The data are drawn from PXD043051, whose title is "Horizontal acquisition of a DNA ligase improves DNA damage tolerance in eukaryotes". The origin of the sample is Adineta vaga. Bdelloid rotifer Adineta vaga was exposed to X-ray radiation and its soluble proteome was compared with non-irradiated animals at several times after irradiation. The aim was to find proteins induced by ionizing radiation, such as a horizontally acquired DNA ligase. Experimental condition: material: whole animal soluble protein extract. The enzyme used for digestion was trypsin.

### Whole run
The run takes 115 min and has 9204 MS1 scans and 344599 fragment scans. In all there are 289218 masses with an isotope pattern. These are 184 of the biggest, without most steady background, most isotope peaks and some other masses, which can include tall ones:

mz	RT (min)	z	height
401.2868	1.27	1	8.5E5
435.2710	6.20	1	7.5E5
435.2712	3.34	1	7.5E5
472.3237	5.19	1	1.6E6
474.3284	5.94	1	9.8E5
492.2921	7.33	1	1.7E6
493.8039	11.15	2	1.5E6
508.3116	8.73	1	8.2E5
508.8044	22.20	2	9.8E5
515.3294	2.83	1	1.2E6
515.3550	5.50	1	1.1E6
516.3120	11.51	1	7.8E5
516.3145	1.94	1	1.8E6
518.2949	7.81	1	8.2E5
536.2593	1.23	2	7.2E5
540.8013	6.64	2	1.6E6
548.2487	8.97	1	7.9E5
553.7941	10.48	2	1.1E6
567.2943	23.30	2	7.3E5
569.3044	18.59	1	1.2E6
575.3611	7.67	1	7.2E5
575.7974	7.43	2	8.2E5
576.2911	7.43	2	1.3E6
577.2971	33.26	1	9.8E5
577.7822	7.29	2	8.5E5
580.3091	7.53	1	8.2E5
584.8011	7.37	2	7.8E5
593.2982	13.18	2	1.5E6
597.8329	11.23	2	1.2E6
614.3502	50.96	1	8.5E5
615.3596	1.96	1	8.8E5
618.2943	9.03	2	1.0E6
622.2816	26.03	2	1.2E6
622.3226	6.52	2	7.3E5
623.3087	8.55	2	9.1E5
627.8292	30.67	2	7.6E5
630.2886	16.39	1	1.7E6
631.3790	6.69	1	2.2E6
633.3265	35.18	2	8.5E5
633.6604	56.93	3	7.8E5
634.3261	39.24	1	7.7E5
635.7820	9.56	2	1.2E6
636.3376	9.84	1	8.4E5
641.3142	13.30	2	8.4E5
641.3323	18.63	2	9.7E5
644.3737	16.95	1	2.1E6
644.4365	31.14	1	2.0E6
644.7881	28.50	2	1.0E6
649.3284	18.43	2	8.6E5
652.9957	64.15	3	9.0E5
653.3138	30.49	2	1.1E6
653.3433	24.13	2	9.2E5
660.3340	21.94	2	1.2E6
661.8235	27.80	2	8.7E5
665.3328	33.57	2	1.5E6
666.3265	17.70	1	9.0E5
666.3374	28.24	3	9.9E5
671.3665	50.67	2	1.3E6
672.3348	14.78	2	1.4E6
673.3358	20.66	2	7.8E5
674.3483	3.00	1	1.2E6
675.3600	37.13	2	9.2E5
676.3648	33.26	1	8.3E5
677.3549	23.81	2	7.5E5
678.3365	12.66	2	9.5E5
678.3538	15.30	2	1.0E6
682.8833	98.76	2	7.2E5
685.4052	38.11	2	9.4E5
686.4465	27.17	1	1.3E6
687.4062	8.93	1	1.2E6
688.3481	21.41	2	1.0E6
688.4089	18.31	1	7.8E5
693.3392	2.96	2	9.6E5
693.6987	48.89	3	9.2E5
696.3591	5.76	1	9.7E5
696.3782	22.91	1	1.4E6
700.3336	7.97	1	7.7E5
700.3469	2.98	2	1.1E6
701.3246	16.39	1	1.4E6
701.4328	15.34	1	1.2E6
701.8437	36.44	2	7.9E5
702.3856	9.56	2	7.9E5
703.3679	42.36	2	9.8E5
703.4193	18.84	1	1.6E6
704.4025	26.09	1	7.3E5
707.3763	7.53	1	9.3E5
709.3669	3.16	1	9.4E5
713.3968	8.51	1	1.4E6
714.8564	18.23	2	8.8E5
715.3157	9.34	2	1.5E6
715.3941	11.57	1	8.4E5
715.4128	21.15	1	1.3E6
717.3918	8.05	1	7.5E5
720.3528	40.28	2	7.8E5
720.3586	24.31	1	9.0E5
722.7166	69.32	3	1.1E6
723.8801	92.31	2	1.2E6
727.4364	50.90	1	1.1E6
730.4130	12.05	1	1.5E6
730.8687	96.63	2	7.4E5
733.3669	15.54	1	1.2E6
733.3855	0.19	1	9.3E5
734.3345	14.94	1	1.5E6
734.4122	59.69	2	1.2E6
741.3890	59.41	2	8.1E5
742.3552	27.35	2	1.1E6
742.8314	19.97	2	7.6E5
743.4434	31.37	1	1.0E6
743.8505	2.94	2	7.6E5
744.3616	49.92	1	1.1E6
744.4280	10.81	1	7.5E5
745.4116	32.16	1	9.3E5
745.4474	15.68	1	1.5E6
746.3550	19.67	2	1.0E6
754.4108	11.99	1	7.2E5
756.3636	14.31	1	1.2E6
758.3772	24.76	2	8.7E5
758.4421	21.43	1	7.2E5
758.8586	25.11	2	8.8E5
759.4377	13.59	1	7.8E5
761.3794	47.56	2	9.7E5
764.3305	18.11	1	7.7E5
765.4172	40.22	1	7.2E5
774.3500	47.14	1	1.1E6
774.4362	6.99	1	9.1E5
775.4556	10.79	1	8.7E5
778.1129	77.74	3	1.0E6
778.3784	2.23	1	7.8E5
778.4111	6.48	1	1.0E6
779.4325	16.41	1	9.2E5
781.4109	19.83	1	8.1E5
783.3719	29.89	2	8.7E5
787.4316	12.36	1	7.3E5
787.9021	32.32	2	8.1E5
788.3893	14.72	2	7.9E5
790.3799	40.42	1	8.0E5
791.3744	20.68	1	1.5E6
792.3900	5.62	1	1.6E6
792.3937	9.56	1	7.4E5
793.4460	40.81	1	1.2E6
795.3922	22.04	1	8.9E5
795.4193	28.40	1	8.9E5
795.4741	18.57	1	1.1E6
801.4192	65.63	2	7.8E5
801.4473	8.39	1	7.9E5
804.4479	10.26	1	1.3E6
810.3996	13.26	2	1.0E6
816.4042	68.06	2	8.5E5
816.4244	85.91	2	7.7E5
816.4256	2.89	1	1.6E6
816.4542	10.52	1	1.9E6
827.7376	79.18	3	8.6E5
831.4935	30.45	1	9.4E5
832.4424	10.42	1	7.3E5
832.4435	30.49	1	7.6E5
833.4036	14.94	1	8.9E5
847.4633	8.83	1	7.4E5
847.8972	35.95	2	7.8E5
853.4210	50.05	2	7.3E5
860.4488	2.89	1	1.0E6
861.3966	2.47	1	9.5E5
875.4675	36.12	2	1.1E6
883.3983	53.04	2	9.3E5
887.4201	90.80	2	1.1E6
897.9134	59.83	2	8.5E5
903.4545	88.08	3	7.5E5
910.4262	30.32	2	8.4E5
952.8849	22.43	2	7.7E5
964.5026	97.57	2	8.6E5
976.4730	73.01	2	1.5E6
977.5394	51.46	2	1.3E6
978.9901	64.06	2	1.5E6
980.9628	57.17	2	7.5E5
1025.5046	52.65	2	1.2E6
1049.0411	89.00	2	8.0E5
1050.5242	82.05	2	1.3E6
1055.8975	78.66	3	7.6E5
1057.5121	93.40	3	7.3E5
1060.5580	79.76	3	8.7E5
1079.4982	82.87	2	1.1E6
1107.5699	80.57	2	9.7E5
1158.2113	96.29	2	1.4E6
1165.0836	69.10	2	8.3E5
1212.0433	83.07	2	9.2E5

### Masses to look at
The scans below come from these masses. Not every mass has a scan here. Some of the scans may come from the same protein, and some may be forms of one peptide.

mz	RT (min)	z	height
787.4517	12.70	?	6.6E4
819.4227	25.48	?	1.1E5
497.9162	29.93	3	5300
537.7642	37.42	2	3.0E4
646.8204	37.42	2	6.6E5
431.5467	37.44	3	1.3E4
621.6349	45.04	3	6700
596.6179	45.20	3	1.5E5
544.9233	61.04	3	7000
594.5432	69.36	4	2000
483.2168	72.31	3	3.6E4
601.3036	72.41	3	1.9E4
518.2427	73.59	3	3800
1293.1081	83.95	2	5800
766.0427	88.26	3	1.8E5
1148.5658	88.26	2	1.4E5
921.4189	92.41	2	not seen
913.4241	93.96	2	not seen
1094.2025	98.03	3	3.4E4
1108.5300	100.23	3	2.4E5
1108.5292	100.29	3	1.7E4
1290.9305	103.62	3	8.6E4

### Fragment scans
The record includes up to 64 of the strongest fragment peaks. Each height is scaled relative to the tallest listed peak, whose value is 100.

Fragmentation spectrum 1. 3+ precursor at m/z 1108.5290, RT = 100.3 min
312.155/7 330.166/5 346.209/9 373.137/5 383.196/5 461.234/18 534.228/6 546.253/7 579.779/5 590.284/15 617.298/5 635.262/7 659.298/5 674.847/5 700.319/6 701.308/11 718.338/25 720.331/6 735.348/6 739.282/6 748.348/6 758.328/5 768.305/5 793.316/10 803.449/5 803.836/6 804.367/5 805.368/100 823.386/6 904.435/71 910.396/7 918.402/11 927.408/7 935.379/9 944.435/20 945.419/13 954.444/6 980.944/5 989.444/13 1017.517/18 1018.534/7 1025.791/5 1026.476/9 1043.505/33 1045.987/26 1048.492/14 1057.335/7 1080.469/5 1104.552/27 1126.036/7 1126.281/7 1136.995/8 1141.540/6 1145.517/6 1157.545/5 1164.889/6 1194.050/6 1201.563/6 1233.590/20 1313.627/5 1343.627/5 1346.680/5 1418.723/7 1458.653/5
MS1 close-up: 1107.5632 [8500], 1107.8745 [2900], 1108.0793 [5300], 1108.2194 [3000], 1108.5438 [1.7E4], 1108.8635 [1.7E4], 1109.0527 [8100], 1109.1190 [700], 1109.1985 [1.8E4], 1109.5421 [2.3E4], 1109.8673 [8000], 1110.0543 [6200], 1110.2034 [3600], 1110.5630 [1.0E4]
Proposed peptides:
#1 TLDTNNDGLVNWTDFEAAIESIVSQEDAQK (confidence 0.99)
Source protein: a variant or close relative of EF-hand domain-containing protein (BJG266_LOCUS14676, A0A815IEC4, Adineta steineri)
Matched peaks: y(7) (805.368); y(8) (904.435); b(10) (1043.505); y(10) (1104.552); y(6) (718.338); b(9) (944.435); y(11) (1233.590); y(9) (1017.517); y(4) (461.234); y(5) (590.284); y(6)-NH3 (701.308); b(10)-NH3 (1026.476); y(3) (346.209); b(9)-NH3 (927.408); b(3)-H2O (312.155); y(6)-H2O (700.319); y(11)++ (617.298); b(6) (659.298); b(3) (330.166); b(11) (1157.545); int QED (373.137); b(12) (1343.627); y(12) (1346.680)

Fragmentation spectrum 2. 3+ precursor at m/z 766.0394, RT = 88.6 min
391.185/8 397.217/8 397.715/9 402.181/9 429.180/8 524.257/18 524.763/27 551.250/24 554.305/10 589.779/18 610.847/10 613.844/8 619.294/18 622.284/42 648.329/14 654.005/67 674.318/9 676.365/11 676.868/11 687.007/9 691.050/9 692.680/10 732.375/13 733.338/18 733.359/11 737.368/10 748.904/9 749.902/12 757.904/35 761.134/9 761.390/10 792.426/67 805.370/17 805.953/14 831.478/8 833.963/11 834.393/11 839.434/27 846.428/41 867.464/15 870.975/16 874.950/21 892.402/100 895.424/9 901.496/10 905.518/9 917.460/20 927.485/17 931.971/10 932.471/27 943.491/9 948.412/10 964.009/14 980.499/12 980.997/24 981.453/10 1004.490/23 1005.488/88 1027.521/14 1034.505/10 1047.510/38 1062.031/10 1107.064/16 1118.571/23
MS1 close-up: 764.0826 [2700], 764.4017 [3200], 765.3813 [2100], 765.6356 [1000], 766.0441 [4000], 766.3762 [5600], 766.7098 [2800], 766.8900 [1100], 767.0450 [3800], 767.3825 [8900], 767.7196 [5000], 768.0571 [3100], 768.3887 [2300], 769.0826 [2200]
Proposed peptides:
#1 NVLKDEFANM(+15.99)LISWDIDEK (confidence 0.90)
Source protein: a variant or close relative of EF-hand domain-containing protein (BJG266_LOCUS14676, A0A815IEC4, Adineta steineri)
Matched peaks: y(7) (892.402); y(8) (1005.488); b(7) (846.428); y(9) (1118.571); b(8) (917.460); y(5) (619.294); b(10)++ (589.779); y(6) (805.370); b(13)-H2O++ (737.368); y(3) (391.185)

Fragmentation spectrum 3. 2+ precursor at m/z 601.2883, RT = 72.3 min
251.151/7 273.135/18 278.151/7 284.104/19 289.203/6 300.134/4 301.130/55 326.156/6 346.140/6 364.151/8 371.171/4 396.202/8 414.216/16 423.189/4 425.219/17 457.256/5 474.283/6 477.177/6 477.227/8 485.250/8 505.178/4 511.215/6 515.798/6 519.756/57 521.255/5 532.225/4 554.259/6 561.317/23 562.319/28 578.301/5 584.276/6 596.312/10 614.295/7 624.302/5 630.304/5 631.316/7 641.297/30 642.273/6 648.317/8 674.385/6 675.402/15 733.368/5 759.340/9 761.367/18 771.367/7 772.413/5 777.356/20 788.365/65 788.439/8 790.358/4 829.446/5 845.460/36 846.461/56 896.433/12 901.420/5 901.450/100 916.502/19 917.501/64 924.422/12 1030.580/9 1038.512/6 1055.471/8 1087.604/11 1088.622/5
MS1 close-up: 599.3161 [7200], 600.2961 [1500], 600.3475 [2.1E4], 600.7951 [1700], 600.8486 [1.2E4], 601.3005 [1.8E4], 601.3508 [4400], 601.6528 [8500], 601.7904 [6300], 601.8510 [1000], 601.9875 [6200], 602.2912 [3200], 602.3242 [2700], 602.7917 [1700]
Proposed peptides:
#1 YHLFSEFMK (confidence 0.99)
Source protein: a variant or close relative of EF-hand domain-containing protein (BJG266_LOCUS14676, A0A815IEC4, Adineta steineri)
Matched peaks: y(7) (901.450); y(6) (788.365); y(8)++ (519.756); b(2) (301.130); y(5) (641.297); b(6) (777.356); a(2) (273.135); y(3) (425.219); b(3) (414.216); a(7) (896.433); b(7) (924.422); b(6)-H2O (759.340); b(5) (648.317); int FSE (364.151); b(3)-H2O (396.202); b(8) (1055.471); int HLFS (485.250); y(2) (278.151); int HL (251.151); int FSE-H2O (346.140); y(4) (554.259); y(8) (1038.512); int FSEF (511.215); b(5)-H2O (630.304)

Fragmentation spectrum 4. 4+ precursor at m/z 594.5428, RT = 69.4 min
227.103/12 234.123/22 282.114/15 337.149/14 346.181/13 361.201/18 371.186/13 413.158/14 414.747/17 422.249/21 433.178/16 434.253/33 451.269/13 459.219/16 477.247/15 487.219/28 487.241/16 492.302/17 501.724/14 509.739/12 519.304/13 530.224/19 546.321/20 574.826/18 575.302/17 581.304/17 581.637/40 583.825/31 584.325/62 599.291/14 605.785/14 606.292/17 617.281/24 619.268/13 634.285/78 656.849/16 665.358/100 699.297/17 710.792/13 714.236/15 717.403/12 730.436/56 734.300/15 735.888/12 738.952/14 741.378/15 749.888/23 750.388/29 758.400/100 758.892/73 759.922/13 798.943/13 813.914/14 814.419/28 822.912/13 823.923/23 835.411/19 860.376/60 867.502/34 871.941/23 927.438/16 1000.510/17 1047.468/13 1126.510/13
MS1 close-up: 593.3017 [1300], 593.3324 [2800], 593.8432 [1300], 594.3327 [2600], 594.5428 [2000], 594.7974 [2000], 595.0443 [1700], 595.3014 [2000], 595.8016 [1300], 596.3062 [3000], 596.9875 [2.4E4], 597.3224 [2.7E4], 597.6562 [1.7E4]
Proposed peptides:
#1 DKNEFPEWYEGLHK(+57.02)ALWR (confidence 0.70)
#2 anything else (confidence 0.30)
Source protein: a variant or close relative of EF-hand domain-containing protein (BJG266_LOCUS14676, A0A815IEC4, Adineta steineri), if the peptide is right
Matched peaks: y(10)++ (665.358); y(11)++ (758.400); b(5) (634.285); b(7) (860.376); y(5) (730.436); y(6) (867.502); y(6)++ (434.253); y(9)++ (583.825); y(11)-NH3++ isotope (750.388); y(12)-NH3++ (814.419); b(4) (487.219); y(11)-NH3++ (749.888); y(9)-H2O++ (574.826); y(2) (361.201); a(5) (606.292); y(9)-NH3++ (575.302); y(15)-H2O++ (1000.510); y(13)+++ (581.304); y(10)-NH3++ (656.849); a(4) (459.219); y(12)-H2O++ (813.914); y(8)++ (519.304); y(12)++ (822.912); b(2)-NH3 (227.103)

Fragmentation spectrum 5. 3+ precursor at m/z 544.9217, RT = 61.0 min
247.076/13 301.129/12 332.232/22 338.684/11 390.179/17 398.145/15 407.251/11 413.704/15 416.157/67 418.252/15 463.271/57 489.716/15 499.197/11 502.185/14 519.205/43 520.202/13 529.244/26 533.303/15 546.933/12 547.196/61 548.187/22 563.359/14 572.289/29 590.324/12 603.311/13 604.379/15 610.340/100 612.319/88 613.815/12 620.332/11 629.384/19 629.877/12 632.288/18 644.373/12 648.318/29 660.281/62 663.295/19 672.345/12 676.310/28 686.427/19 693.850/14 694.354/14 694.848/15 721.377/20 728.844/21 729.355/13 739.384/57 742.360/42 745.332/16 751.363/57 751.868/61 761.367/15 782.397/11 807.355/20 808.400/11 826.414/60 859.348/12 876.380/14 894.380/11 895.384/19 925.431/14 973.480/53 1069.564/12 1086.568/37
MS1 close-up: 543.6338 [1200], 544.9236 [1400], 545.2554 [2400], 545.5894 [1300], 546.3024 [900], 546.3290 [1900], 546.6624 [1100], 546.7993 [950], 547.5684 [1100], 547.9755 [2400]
Proposed peptides:
#1 MDYHLFSEFMK(+57.02)K (confidence 0.65)
#2 MDYHLFSEFMKK(+57.02) (confidence 0.10)
#3 anything else (confidence 0.25)
Source protein: a variant or close relative of EF-hand domain-containing protein (BJG266_LOCUS14676, A0A815IEC4, Adineta steineri), if the peptide is right
Matched peaks (top candidate): y(4) (610.340); y(9)++ (612.319); int DYH (416.157); b(5) (660.281); y(11)++ isotope (751.868); b(4) (547.196); y(6) (826.414); y(5) (739.384); y(11)++ (751.363); y(3) (463.271); y(7) (973.480); a(4) (519.205); y(11)-H2O++ (742.360); y(8) (1086.568); int DYHL (529.244); y(2) (332.232); b(6) (807.355); y(5)-H2O (721.377); a(5) (632.288); y(10)++ isotope (694.354); b(7)-H2O (876.380); y(10)++ (693.850); y(9)-H2O++ (603.311); b(2) (247.076); int YH (301.129); y(6)-H2O (808.400); b(7) (894.380)

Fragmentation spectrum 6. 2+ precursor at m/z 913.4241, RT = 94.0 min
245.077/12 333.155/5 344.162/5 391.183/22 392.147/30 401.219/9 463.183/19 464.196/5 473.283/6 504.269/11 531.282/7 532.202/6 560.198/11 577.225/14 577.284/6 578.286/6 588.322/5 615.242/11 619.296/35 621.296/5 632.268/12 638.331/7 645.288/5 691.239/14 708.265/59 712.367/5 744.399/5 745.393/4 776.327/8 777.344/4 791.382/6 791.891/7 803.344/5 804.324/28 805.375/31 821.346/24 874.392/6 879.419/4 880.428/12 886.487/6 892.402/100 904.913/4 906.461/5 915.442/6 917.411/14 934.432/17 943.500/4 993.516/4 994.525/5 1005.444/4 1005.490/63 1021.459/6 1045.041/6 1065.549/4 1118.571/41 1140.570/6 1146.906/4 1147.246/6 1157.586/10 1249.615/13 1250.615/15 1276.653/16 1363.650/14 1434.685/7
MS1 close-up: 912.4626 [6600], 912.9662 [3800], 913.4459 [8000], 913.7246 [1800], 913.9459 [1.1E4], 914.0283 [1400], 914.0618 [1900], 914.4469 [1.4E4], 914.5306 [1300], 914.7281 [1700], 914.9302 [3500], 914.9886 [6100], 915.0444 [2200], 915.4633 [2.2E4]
Against scan 2, this peptide measures about 470.26 Da lighter. The peaks in common include scan 2's y(3), y(5), y(6), y(7), y(8) and y(9).
Proposed peptides:
#1 DEFANMLISWDIDEK (confidence 0.99)
Source protein: a variant or close relative of EF-hand domain-containing protein (BJG266_LOCUS14676, A0A815IEC4, Adineta steineri)
Matched peaks: y(7) (892.402); y(8) (1005.490); b(6) (708.265); y(9) (1118.571); y(5) (619.296); y(6) (805.375); b(3) (392.147); b(7)-NH3 (804.324); b(7) (821.346); y(3) (391.183); b(4) (463.183); b(8) (934.432); y(10) isotope (1250.615); b(6)-NH3 (691.239); b(8)-NH3 (917.411); y(11) (1363.650); b(5) (577.225); y(10) (1249.615); b(2) (245.077); y(4) (504.269); b(5)-NH3 (560.198); y(13)++ isotope (791.891); y(12) (1434.685); b(9) (1021.459); y(7)-H2O (874.392); y(13)++ (791.382); b(7)-H2O (803.344); int FANM (464.196); int FAN (333.155); precursor-NH3++ (904.913)

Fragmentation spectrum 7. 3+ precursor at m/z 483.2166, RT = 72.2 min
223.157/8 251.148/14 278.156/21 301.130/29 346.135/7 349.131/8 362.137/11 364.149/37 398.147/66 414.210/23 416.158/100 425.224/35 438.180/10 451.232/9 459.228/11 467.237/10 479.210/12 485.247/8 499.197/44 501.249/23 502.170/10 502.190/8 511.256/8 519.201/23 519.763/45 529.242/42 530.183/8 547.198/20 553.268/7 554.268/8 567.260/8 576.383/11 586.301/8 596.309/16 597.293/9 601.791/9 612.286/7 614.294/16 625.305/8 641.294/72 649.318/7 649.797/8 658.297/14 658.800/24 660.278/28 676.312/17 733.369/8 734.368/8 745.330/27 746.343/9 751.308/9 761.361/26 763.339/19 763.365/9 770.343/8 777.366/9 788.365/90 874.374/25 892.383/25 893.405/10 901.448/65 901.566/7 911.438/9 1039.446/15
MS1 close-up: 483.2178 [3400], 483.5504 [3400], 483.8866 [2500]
Against scan 3, the neutral mass is about 246.07 Da heavier. The peaks in common include scan 3's y(2), y(3), y(4), y(5), y(6), y(7) and y(8)++. Shifted by that mass: scan 3's b(2) to 547.198 (b(4) here), b(3) to 660.278 (b(5) here).
Proposed peptides:
#1 MDYHLFSEFMK (confidence 0.99)
Source protein: a variant or close relative of EF-hand domain-containing protein (BJG266_LOCUS14676, A0A815IEC4, Adineta steineri)
Matched peaks: int DYH (416.158); y(6) (788.365); y(5) (641.294); y(7) (901.448); y(8)++ (519.763); int DYHL (529.242); int FSE (364.149); y(3) (425.224); b(5) (660.278); y(10)++ (658.800); a(4) (519.201); y(2) (278.156); b(4) (547.198); y(7)++ (451.232); y(10)-H2O++ (649.797); y(6)-H2O (770.343); y(4) (554.268)

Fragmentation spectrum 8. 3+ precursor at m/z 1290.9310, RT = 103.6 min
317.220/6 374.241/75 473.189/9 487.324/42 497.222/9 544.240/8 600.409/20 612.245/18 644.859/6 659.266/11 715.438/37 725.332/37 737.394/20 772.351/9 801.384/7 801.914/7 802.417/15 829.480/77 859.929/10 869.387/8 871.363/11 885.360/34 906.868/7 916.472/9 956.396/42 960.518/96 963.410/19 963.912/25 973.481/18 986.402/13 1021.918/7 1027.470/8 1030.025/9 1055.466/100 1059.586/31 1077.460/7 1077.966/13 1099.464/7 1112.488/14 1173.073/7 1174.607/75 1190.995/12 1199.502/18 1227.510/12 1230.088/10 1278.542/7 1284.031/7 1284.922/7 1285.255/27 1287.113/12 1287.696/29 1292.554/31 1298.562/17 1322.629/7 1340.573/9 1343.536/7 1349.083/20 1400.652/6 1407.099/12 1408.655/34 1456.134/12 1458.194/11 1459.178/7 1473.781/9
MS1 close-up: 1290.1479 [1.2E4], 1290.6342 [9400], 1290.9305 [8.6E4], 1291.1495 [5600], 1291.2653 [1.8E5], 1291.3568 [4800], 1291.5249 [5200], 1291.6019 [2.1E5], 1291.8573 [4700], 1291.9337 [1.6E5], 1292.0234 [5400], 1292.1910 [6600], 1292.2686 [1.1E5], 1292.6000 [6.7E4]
Proposed peptides:
#1 YFWDLC(+57.02)AVGDANNDGNIDLDEWLDVMNDIIGGLK (confidence 0.99)
Source protein: a variant or close relative of EF-hand domain-containing protein (BJG266_LOCUS14676, A0A815IEC4, Adineta steineri)
Matched peaks: b(8) (1055.466); y(9) (960.518); y(8) (829.480); y(11) (1174.607); y(4) (374.241); b(7) (956.396); y(5) (487.324); y(7) (715.438); b(5) (725.332); y(26)++ (1408.655); b(6) (885.360); y(10) (1059.586); y(12) (1287.696); precursor-NH3+++ (1285.255); y(13)++ (737.394); y(6) (600.409); y(17)++ (973.481); b(4) (612.245); b(11) (1298.562); b(9) (1112.488); y(23)++ (1287.113); b(10) (1227.510); y(27)++ (1458.194); y(22)++ (1230.088); b(3) (497.222); int DLDE (473.189); y(18)++ (1030.025); y(13) (1473.781); a(8) (1027.470); int LDEW (544.240); y(14)++ (801.914); y(21)++ (1173.073); y(24)++ (1322.629); precursor-H2O+++ (1284.922); y(3) (317.220)

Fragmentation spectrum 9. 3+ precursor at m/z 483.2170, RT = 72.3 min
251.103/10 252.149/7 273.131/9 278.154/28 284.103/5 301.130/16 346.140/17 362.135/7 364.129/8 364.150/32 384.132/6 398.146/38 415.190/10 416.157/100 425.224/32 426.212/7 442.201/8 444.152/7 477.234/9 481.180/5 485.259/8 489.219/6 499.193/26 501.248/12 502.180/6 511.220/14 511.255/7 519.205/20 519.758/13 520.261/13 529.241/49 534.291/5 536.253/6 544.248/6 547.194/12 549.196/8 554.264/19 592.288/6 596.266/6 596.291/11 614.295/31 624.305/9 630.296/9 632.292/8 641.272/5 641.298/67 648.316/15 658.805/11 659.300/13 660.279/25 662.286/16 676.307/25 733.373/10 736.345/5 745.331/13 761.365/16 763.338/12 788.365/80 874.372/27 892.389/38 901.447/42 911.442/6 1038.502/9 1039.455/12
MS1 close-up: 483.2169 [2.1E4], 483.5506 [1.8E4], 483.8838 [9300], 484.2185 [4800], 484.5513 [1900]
Same precursor as scan 7 and at about the same time. The peaks in common include scan 7's y(2), y(3), y(4), y(5), y(6), y(7), y(8)++ and y(10)++.
Proposed peptides:
#1 MDYHLFSEFMK (confidence 0.99)
Source protein: a variant or close relative of EF-hand domain-containing protein (BJG266_LOCUS14676, A0A815IEC4, Adineta steineri)
Matched peaks: int DYH (416.157); y(6) (788.365); y(5) (641.298); int DYHL (529.241); y(7) (901.447); int FSE (364.150); y(3) (425.224); y(2) (278.154); b(5) (660.279); a(4) (519.205); y(4) (554.264); int FSE-H2O (346.140); int FSEF (511.220); y(8)++ isotope (520.261); y(10)++ isotope (659.300); y(8)++ (519.758); b(4) (547.194); y(10)++ (658.805); int LFSE (477.234); y(8) (1038.502); y(9)-H2O++ (592.288); y(4)-H2O (536.253)

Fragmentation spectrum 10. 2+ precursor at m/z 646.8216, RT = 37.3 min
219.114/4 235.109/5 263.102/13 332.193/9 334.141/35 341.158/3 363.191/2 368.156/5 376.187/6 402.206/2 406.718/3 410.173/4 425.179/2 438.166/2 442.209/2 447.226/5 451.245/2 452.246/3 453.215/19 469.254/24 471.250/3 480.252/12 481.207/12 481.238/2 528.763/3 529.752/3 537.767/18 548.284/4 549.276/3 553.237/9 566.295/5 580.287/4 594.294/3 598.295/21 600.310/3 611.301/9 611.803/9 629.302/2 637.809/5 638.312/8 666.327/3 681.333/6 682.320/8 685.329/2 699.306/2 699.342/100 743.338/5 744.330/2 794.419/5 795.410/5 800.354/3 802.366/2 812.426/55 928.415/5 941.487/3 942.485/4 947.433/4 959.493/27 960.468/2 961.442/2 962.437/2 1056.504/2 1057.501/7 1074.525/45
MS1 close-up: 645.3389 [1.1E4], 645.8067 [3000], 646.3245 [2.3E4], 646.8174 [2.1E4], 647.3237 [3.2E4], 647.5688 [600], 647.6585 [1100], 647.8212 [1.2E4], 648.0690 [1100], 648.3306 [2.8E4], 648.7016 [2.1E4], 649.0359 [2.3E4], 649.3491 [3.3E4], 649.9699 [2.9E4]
Proposed peptides: no reliable match

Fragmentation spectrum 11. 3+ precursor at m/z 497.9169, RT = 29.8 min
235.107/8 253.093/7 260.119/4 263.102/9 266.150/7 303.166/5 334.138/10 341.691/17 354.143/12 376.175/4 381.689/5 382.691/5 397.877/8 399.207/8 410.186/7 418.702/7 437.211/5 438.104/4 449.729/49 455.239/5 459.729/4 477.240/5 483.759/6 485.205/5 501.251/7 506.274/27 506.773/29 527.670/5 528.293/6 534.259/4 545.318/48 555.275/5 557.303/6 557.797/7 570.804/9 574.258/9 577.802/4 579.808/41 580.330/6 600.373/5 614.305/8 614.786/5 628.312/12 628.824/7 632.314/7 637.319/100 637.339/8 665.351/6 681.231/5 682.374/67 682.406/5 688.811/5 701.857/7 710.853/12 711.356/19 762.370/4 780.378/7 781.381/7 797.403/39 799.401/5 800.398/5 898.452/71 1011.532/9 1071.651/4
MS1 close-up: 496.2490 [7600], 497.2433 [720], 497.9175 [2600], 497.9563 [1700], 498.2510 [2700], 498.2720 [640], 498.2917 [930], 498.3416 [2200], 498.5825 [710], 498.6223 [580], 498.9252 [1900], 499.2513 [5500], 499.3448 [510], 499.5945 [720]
Proposed peptides:
#1 AFDFITDHGQK(+57.02)R (confidence 0.70)
#2 anything else (confidence 0.30)
Source protein: a variant or close relative of EF-hand domain-containing protein (BJG266_LOCUS14676, A0A815IEC4, Adineta steineri), if the peptide is right
Matched peaks: y(10)++ (637.319); y(7) (898.452); y(5) (682.374); y(7)++ (449.729); y(4) (545.318); y(9)++ (579.808); y(6) (797.403); y(8)++ isotope (506.773); y(8)++ (506.274); y(11)++ isotope (711.356); y(5)++ (341.691); int TDH (354.143); y(10)-H2O++ (628.312); y(11)++ (710.853); b(3) (334.138); int FD (263.102); y(8) (1011.532); y(9)-H2O++ (570.804); y(6)++ (399.207); int FD-CO (235.107); y(11)-H2O++ (701.857); int DH (253.093); y(6)-NH3 (780.378); y(6)-NH3 isotope (781.381); y(5)-NH3 (665.351); y(4)-NH3 (528.293)

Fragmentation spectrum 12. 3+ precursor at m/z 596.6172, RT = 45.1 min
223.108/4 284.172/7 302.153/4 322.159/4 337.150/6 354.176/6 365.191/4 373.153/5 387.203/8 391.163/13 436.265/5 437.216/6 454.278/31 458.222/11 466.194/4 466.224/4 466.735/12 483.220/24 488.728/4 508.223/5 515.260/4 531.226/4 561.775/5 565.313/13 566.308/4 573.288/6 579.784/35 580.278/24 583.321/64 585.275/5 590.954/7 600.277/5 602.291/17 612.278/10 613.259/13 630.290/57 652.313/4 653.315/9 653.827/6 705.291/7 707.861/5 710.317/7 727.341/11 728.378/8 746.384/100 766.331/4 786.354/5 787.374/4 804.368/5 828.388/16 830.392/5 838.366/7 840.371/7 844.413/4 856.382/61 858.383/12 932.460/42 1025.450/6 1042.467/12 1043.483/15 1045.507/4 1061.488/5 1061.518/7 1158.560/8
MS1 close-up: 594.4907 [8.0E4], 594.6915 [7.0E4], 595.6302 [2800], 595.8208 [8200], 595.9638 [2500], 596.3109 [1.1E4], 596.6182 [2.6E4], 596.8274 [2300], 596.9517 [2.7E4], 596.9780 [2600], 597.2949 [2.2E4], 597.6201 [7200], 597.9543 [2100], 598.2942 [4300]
Proposed peptides:
#1 (-18.01)-EKNEFPEWYEGLHK (confidence 0.75)
#2 anything else (confidence 0.25)
Source protein: a variant or close relative of EF-hand domain-containing protein (BJG266_LOCUS14676, A0A815IEC4, Adineta steineri), if the peptide is right
Matched peaks: y(6) (746.384); y(5) (583.321); b(7) (856.382); b(5) (630.290); y(7) (932.460); y(9)++ (579.784); y(4) (454.278); b(4) (483.220); a(5) (602.291); a(7) (828.388); y(5)-H2O (565.313); int NEF (391.163); b(5)-NH3 (613.259); b(8) (1042.467); y(7)++ (466.735); y(7)-NH3++ (458.222); b(6) (727.341); b(5)-H2O (612.278); y(10)++ (653.315); y(9) (1158.560); y(6)-H2O (728.378); int PEWYE (705.291); b(7)-H2O (838.366); y(2) (284.172); b(6)-NH3 (710.317); b(3) (354.176); int EGLH (437.216); b(3)-NH3 (337.150); y(13)-NH3++ (830.392); int NEF-H2O (373.153); y(4)-H2O (436.265); b(4)-NH3 (466.194); b(2)-NH3 (223.108)

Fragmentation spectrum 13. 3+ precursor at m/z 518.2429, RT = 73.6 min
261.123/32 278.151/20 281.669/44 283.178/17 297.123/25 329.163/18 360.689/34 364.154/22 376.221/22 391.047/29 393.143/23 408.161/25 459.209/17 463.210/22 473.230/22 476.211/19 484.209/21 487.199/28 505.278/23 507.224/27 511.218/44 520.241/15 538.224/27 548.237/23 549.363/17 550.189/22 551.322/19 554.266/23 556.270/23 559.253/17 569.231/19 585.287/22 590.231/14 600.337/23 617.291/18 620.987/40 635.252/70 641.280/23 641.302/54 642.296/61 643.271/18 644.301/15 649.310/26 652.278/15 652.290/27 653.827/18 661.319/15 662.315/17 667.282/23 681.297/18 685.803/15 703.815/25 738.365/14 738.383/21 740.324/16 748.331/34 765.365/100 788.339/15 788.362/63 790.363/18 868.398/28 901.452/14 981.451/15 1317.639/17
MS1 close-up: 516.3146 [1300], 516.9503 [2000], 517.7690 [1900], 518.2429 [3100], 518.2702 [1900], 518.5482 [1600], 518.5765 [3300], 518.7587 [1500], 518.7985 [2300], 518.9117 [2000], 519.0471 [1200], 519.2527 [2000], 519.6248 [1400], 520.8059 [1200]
Proposed peptides:
#1 KMDYNLFSEFMK (confidence 0.99)
Source protein: a variant or close relative of EF-hand domain-containing protein (BJG266_LOCUS14676, A0A815IEC4, Adineta steineri)
Matched peaks: b(6) (765.365); b(5)-NH3 (635.252); y(6) (788.362); y(5) (641.302); int FSEF (511.218); b(6)-NH3 (748.331); y(2)-NH3 (261.123); b(4) (538.224); int EFM (408.161); b(11)++ (703.815); int DYN (393.143); y(4) (554.266); int FSE (364.154); y(2) (278.151); b(8)-H2O (981.451); b(5) (652.278); y(7) (901.452)

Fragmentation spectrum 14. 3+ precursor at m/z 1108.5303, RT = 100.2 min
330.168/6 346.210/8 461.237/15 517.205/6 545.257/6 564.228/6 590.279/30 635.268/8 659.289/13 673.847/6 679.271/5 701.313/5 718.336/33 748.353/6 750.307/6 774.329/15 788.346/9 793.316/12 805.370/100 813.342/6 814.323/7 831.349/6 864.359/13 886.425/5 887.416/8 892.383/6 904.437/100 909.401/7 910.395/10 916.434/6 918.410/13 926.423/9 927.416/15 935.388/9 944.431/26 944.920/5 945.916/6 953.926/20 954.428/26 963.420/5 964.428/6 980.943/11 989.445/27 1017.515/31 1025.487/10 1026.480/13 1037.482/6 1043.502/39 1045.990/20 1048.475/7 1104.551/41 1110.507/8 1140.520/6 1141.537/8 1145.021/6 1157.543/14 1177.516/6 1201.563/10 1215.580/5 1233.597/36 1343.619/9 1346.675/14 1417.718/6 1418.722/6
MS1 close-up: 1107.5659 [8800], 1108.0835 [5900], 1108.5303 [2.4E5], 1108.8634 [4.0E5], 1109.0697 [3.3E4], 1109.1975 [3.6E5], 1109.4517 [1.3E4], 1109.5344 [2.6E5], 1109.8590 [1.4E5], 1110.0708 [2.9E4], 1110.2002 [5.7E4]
Same precursor as scan 1 and at about the same time. Shared peaks include scan 1's y(5), y(6), y(7), y(8), y(9), y(10), y(11) and y(12).
Proposed peptides:
#1 TLDTNNDGLVNWTDFEAAIESIVSQEDAQK (confidence 0.99)
Source protein: a variant or close relative of EF-hand domain-containing protein (BJG266_LOCUS14676, A0A815IEC4, Adineta steineri)
Matched peaks: y(7) (805.370); y(8) (904.437); y(10) (1104.551); b(10) (1043.502); y(11) (1233.597); y(6) (718.336); y(9) (1017.515); y(5) (590.279); b(9) (944.431); y(4) (461.237); b(9)-NH3 (927.416); b(7) (774.329); b(11) (1157.543); y(12) (1346.675); b(10)-NH3 (1026.480); b(10)-H2O (1025.487); y(7)-NH3 (788.346); b(12) (1343.619); b(9)-H2O (926.423); y(3) (346.210); y(8)-NH3 (887.416); b(8)-NH3 (814.323); a(9) (916.434); b(8) (831.349); b(8)-H2O (813.342); b(5) (545.257); y(13) isotope (1418.722); int NWTD (517.205); y(12)++ (673.847); y(13) (1417.718); b(3) (330.168); b(11)-NH3 (1140.520); y(11)-H2O (1215.580); y(8)-H2O (886.425); y(6)-NH3 (701.313)

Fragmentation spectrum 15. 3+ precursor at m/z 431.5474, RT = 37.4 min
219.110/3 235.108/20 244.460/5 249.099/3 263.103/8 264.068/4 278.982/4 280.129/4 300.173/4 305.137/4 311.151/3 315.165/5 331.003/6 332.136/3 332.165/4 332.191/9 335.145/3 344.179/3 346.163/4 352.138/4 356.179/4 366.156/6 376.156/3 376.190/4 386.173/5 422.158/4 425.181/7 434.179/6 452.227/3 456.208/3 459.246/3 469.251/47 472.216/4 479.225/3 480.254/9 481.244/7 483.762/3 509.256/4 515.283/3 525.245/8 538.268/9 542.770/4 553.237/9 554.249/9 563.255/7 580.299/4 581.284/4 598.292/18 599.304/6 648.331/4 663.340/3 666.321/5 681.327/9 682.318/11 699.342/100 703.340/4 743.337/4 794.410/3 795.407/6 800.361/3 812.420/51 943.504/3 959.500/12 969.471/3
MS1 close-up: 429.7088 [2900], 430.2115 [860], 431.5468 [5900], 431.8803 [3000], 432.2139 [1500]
Proposed peptides: none found

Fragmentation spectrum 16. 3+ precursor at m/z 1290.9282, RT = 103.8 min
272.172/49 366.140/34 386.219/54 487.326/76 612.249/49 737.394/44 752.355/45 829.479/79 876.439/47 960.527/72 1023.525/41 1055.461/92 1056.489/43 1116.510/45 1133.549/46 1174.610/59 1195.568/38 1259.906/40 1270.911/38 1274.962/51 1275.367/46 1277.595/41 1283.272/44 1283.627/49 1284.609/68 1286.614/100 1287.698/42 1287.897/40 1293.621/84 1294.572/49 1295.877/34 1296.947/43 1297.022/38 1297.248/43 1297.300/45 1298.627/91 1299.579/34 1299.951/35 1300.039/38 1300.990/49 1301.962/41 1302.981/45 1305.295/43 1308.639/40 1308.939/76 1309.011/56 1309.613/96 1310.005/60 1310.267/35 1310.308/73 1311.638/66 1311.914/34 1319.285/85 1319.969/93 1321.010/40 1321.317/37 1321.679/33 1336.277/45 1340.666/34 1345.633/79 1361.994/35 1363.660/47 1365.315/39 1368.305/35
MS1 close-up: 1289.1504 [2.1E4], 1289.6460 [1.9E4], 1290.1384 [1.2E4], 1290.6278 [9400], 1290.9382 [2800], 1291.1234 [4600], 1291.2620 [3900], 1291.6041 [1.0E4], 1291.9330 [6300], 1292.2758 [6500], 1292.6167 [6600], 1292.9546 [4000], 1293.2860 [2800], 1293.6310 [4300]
Same precursor as scan 8 and at about the same time. The peaks in common include scan 8's b(4), b(8), y(5), y(8), y(9), y(11), y(12) and y(13)++.
Proposed peptides:
#1 YFWDLC(+57.02)AVGDANNDGNIDLDEWLDVMNDIIGGLK (confidence 0.60)
#2 anything else (confidence 0.40)
Source protein: a variant or close relative of EF-hand domain-containing protein (BJG266_LOCUS14676, A0A815IEC4, Adineta steineri), if the peptide is right
Matched peaks: b(8) (1055.461); y(8) (829.479); y(5) (487.326); y(9) (960.527); y(11) (1174.610); b(4) (612.249); y(13)++ (737.394); y(12) (1287.698)

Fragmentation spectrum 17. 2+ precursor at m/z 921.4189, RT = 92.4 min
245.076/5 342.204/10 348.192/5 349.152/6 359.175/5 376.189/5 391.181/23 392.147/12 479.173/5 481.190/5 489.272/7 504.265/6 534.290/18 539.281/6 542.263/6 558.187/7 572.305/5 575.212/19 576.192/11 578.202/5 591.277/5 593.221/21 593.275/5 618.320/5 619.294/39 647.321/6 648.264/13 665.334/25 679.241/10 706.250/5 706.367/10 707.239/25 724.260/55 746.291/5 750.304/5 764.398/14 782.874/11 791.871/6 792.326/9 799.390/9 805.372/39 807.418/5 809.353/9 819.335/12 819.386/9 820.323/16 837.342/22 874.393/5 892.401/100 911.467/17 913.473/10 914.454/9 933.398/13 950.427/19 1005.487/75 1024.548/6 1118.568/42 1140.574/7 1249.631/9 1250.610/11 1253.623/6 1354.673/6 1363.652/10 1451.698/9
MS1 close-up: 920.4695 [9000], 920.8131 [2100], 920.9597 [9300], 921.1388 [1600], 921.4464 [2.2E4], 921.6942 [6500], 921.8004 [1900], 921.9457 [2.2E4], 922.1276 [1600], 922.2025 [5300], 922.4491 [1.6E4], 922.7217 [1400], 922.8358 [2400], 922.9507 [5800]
Compared with scan 6, the neutral mass is about 15.99 Da heavier. Shared peaks include scan 6's b(3), y(3), y(4), y(5), y(6), y(7), y(8) and y(9). Moved by the same mass: scan 6's b(6) to 724.260, b(7) to 837.342, b(8) to 950.427.
Proposed peptides:
#1 DEFANM(+15.99)LISWDIDEK (confidence 0.99)
Source protein: a variant or close relative of EF-hand domain-containing protein (BJG266_LOCUS14676, A0A815IEC4, Adineta steineri)
Matched peaks: y(7) (892.401); y(8) (1005.487); b(6) (724.260); y(9) (1118.568); y(5) (619.294); y(6) (805.372); b(6)-NH3 (707.239); y(3) (391.181); b(7) (837.342); b(8) (950.427); b(7)-NH3 (820.323); b(8)-NH3 (933.398); b(3) (392.147); b(7)-H2O (819.335); a(7) (809.353); y(4) (504.265); b(6)-H2O (706.250); y(7)-H2O (874.393); b(2) (245.076)
Likely also present: LDLFTNDIFVMSVNSK (2+, m/z 921.97): b(3) (342.204); b(4) (489.272); y(5) (534.290); y(7) (764.398); b(7) (819.386); y(8) (911.467); y(9) (1024.548); y(11) (1253.623); y(12) (1354.673)

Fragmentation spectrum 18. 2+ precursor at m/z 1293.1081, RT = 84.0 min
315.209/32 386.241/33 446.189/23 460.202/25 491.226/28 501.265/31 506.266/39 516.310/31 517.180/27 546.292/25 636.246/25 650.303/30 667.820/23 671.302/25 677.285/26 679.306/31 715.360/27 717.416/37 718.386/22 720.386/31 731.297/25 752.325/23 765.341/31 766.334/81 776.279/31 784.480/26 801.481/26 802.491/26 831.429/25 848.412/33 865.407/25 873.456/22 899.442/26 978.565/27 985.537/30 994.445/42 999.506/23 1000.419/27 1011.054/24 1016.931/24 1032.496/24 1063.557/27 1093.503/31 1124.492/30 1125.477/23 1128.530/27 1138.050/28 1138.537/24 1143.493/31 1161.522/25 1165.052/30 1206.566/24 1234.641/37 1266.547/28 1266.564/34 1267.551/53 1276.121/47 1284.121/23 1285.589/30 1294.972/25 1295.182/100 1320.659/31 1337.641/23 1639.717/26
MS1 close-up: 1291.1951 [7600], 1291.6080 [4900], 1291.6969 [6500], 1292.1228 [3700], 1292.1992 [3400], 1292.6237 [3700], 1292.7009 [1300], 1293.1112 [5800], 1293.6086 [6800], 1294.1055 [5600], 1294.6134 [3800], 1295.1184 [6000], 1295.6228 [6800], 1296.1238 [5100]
Proposed peptides:
#1 AVSKDEFANMLISWDIDESSAEK (confidence 0.90)
Source protein: a variant or close relative of EF-hand domain-containing protein (BJG266_LOCUS14676, A0A815IEC4, Adineta steineri)
Matched peaks: b(4) (386.241); b(8) (848.412); b(10) (1093.503); b(5) (501.265); y(7) (765.341); y(6) (650.303); y(11) (1266.547); y(10)-H2O (1161.522); b(11) (1206.566); precursor-H2O++ (1284.121)

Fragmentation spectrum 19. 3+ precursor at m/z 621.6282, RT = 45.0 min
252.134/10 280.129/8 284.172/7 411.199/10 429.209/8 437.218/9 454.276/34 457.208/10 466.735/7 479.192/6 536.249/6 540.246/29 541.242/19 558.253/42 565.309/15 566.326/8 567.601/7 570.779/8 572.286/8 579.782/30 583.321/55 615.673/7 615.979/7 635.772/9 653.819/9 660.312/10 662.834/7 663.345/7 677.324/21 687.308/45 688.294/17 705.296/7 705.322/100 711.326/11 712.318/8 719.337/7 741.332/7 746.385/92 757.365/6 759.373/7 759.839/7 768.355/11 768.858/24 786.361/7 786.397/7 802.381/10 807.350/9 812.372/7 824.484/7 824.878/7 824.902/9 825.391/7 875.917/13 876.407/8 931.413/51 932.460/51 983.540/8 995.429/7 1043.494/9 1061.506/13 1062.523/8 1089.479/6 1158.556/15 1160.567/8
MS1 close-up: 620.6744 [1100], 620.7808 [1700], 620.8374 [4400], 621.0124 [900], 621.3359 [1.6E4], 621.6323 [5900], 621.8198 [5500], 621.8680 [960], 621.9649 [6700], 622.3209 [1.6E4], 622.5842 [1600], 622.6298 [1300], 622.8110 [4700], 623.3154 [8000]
Proposed peptides:
#1 EK(+57.02)NEFPEWYEGLHK (confidence 0.55)
#2 (+57.02)-EKNEFPEWYEGLHK (confidence 0.15)
#3 anything else (confidence 0.30)
Source protein: a variant or close relative of EF-hand domain-containing protein (BJG266_LOCUS14676, A0A815IEC4, Adineta steineri), if the peptide is right
Matched peaks (top candidate): b(5) (705.322); y(6) (746.385); y(5) (583.321); b(7) (931.413); y(7) (932.460); b(5)-H2O (687.308); b(4) (558.253); y(4) (454.276); y(9)++ (579.782); b(4)-H2O (540.246); a(5) (677.324); b(5)-NH3 (688.294); y(9) (1158.556); y(5)-H2O (565.309); y(8) (1061.506); b(7)-H2O++ (457.208); b(3)-H2O (411.199); b(6) (802.381); int EGLH (437.218); y(8)-H2O (1043.494); b(3) (429.209); y(9)-H2O++ (570.779); y(7)++ (466.735); b(10)++ (705.296); y(2) (284.172); int EWY (479.192)

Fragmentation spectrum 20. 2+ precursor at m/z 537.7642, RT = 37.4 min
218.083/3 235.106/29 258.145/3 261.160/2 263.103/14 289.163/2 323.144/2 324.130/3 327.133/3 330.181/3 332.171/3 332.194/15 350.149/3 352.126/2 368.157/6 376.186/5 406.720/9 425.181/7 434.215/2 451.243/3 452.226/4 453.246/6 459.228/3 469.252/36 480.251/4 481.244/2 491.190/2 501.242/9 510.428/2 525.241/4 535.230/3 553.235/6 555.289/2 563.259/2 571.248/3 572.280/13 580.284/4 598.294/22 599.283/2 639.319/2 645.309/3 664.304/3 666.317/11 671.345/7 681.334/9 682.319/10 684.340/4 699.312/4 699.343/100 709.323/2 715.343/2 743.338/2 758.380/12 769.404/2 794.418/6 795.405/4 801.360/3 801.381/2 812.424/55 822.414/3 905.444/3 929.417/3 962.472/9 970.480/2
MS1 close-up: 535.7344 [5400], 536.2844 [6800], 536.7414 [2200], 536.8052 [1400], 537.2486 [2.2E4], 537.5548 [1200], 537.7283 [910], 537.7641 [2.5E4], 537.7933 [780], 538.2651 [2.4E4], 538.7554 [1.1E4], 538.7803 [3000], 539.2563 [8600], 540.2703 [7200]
Proposed peptides:
#1 DFITEHGQK (confidence 0.99)
Source protein: a variant or close relative of EF-hand domain-containing protein (BJG266_LOCUS14676, A0A815IEC4, Adineta steineri)
Matched peaks: y(6) (699.343); y(7) (812.424); y(4) (469.252); a(2) (235.106); y(5) (598.294); y(3) (332.194); b(2) (263.103); y(6)-NH3 (682.319); y(6)-H2O (681.334); y(7)++ (406.720); int TEHG (425.181); y(7)-H2O (794.418); int TEH (368.157); b(3) (376.186); y(4)-NH3 (452.226); y(7)-NH3 (795.405); y(8)++ (480.251); y(5)-H2O (580.284); b(4)-H2O (459.228); y(2)-NH3 (258.145); int TEH-H2O (350.149); y(4)-H2O (451.243); int EHG (324.130); int ITEH (481.244); a(6) (715.343); int FI (261.160); b(6) (743.338)

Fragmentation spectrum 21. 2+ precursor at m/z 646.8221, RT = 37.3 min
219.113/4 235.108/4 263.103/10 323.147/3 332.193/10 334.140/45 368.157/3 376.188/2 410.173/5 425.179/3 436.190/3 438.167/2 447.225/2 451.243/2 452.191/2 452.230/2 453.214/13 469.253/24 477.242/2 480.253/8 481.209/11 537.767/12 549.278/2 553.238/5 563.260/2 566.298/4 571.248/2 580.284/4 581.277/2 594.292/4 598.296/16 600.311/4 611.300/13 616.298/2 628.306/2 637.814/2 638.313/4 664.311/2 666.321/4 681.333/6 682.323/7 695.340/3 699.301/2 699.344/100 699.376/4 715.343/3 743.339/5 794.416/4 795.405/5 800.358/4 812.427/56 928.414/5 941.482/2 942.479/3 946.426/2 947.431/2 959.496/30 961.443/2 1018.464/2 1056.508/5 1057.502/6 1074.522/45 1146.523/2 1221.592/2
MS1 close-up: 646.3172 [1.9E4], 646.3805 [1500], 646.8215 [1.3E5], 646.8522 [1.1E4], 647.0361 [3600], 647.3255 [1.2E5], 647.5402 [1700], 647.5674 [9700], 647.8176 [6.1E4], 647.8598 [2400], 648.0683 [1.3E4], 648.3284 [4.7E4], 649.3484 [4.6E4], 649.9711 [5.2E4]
Proposed peptides: no confident match

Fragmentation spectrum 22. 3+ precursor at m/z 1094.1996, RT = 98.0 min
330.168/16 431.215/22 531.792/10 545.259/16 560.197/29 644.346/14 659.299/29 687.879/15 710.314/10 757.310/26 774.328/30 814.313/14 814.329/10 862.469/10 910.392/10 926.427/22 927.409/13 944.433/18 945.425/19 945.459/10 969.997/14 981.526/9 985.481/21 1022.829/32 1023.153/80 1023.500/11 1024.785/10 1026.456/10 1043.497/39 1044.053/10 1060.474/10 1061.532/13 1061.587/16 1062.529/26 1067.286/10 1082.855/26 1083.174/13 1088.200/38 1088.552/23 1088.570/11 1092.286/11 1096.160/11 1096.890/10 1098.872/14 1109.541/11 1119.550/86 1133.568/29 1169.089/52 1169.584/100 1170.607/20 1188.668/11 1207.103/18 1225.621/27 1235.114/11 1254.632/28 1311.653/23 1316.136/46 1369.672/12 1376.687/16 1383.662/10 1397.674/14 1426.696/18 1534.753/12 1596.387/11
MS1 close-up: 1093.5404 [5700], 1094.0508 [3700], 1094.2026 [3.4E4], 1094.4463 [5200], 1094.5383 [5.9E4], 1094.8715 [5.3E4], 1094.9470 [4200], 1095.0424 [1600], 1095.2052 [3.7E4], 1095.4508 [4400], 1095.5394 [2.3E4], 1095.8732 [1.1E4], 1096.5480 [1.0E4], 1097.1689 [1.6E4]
Proposed peptides:
#1 TLDTNNDGLVNWTDFEAAIESIVSKEEAAK (confidence 0.90)
Source protein: a variant or close relative of EF-hand domain-containing protein (BJG266_LOCUS14676, A0A815IEC4, Adineta steineri)
Matched peaks: y(21)++ isotope (1169.584); y(20)++ (1119.550); y(21)++ (1169.089); b(10) (1043.497); precursor-H2O+++ (1088.200); y(28)+++ (1022.829); b(7) (774.328); b(6) (659.299); y(22)++ (1225.621); b(7)-NH3 (757.310); y(19)++ (1062.529); y(24)++ (1311.653); b(9)-H2O (926.427); b(4) (431.215); b(9) (944.433); b(5) (545.259); b(3) (330.168); y(10) (1061.587); y(13)++ (687.879); b(9)-NH3 (927.409); b(8)-NH3 (814.329)

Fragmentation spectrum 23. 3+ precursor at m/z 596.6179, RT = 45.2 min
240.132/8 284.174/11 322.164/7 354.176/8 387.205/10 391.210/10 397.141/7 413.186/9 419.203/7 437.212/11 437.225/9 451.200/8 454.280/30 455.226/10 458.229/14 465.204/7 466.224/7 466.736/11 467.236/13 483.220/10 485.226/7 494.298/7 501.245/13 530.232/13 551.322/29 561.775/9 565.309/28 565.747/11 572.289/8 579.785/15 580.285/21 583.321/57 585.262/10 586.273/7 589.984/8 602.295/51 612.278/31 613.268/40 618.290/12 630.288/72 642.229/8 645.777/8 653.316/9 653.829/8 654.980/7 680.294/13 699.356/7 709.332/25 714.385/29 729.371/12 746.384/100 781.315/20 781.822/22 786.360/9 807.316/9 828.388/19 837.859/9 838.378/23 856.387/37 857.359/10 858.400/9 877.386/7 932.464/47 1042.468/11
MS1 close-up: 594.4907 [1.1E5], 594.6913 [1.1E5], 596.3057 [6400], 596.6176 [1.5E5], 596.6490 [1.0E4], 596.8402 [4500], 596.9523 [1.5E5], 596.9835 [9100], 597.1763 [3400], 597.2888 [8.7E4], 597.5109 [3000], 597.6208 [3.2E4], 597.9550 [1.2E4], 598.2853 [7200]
Proposed peptides:
#1 (-18.01)-EKNEFPEWYEGLHK (confidence 0.55)
#2 anything else (confidence 0.45)
Source protein: a variant or close relative of EF-hand domain-containing protein (BJG266_LOCUS14676, A0A815IEC4, Adineta steineri), if the peptide is right
Matched peaks: y(6) (746.384); b(5) (630.288); y(5) (583.321); a(5) (602.295); y(7) (932.464); b(5)-NH3 (613.268); b(7) (856.387); b(5)-H2O (612.278); y(4) (454.280); y(5)-H2O (565.309); b(6)-H2O (709.332); b(7)-H2O (838.378); y(9)++ isotope (580.285); a(7) (828.388); y(9)++ (579.785); y(7)-NH3++ (458.229); b(8) (1042.468); y(2) (284.174); int EGLH (437.212); y(7)++ (466.736); b(4) (483.220); a(4) (455.226); int PEW (413.186); y(10)++ (653.316); b(3) (354.176); b(2) (240.132); b(4)-H2O (465.204)

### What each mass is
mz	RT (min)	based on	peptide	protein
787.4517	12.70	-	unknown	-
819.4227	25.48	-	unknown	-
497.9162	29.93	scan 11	AFDFITDHGQK(+57.02)R (uncertain)	a variant or close relative of EF-hand domain-containing protein (A0A815IEC4), if the peptide is right
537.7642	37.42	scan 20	DFITEHGQK	a variant or close relative of EF-hand domain-containing protein (A0A815IEC4)
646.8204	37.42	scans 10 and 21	unknown	-
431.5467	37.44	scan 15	unknown	-
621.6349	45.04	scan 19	EK(+57.02)NEFPEWYEGLHK (uncertain)	a variant or close relative of EF-hand domain-containing protein (A0A815IEC4), if the peptide is right
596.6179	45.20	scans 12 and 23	(-18.01)-EKNEFPEWYEGLHK (uncertain)	a variant or close relative of EF-hand domain-containing protein (A0A815IEC4), if the peptide is right
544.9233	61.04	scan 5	MDYHLFSEFMK(+57.02)K (uncertain)	a variant or close relative of EF-hand domain-containing protein (A0A815IEC4), if the peptide is right
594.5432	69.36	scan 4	DKNEFPEWYEGLHK(+57.02)ALWR (uncertain)	a variant or close relative of EF-hand domain-containing protein (A0A815IEC4), if the peptide is right
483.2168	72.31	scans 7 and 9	MDYHLFSEFMK	a variant or close relative of EF-hand domain-containing protein (A0A815IEC4)
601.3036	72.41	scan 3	YHLFSEFMK	a variant or close relative of EF-hand domain-containing protein (A0A815IEC4)
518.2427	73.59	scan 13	KMDYNLFSEFMK	a variant or close relative of EF-hand domain-containing protein (A0A815IEC4)
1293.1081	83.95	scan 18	AVSKDEFANMLISWDIDESSAEK	a variant or close relative of EF-hand domain-containing protein (A0A815IEC4)
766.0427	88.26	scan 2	NVLKDEFANM(+15.99)LISWDIDEK	a variant or close relative of EF-hand domain-containing protein (A0A815IEC4)
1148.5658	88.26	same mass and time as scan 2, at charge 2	NVLKDEFANM(+15.99)LISWDIDEK	a variant or close relative of EF-hand domain-containing protein (A0A815IEC4)
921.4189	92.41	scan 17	DEFANM(+15.99)LISWDIDEK	a variant or close relative of EF-hand domain-containing protein (A0A815IEC4)
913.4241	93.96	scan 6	DEFANMLISWDIDEK	a variant or close relative of EF-hand domain-containing protein (A0A815IEC4)
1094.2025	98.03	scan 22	TLDTNNDGLVNWTDFEAAIESIVSKEEAAK	a variant or close relative of EF-hand domain-containing protein (A0A815IEC4)
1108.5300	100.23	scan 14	TLDTNNDGLVNWTDFEAAIESIVSQEDAQK	a variant or close relative of EF-hand domain-containing protein (A0A815IEC4)
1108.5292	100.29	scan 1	TLDTNNDGLVNWTDFEAAIESIVSQEDAQK	a variant or close relative of EF-hand domain-containing protein (A0A815IEC4)
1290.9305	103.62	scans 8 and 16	YFWDLC(+57.02)AVGDANNDGNIDLDEWLDVMNDIIGGLK	a variant or close relative of EF-hand domain-containing protein (A0A815IEC4)

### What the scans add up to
- Scans 1, 2, 3, 6, 7, 8, 9, 13, 14, 17, 18, 20 and 22: 10 peptides of EF-hand domain-containing protein (BJG266_LOCUS14676, A0A815IEC4, Adineta steineri) or of its close relatives. Scans 4, 5, 11, 12, 16, 19 and 23 may belong here too.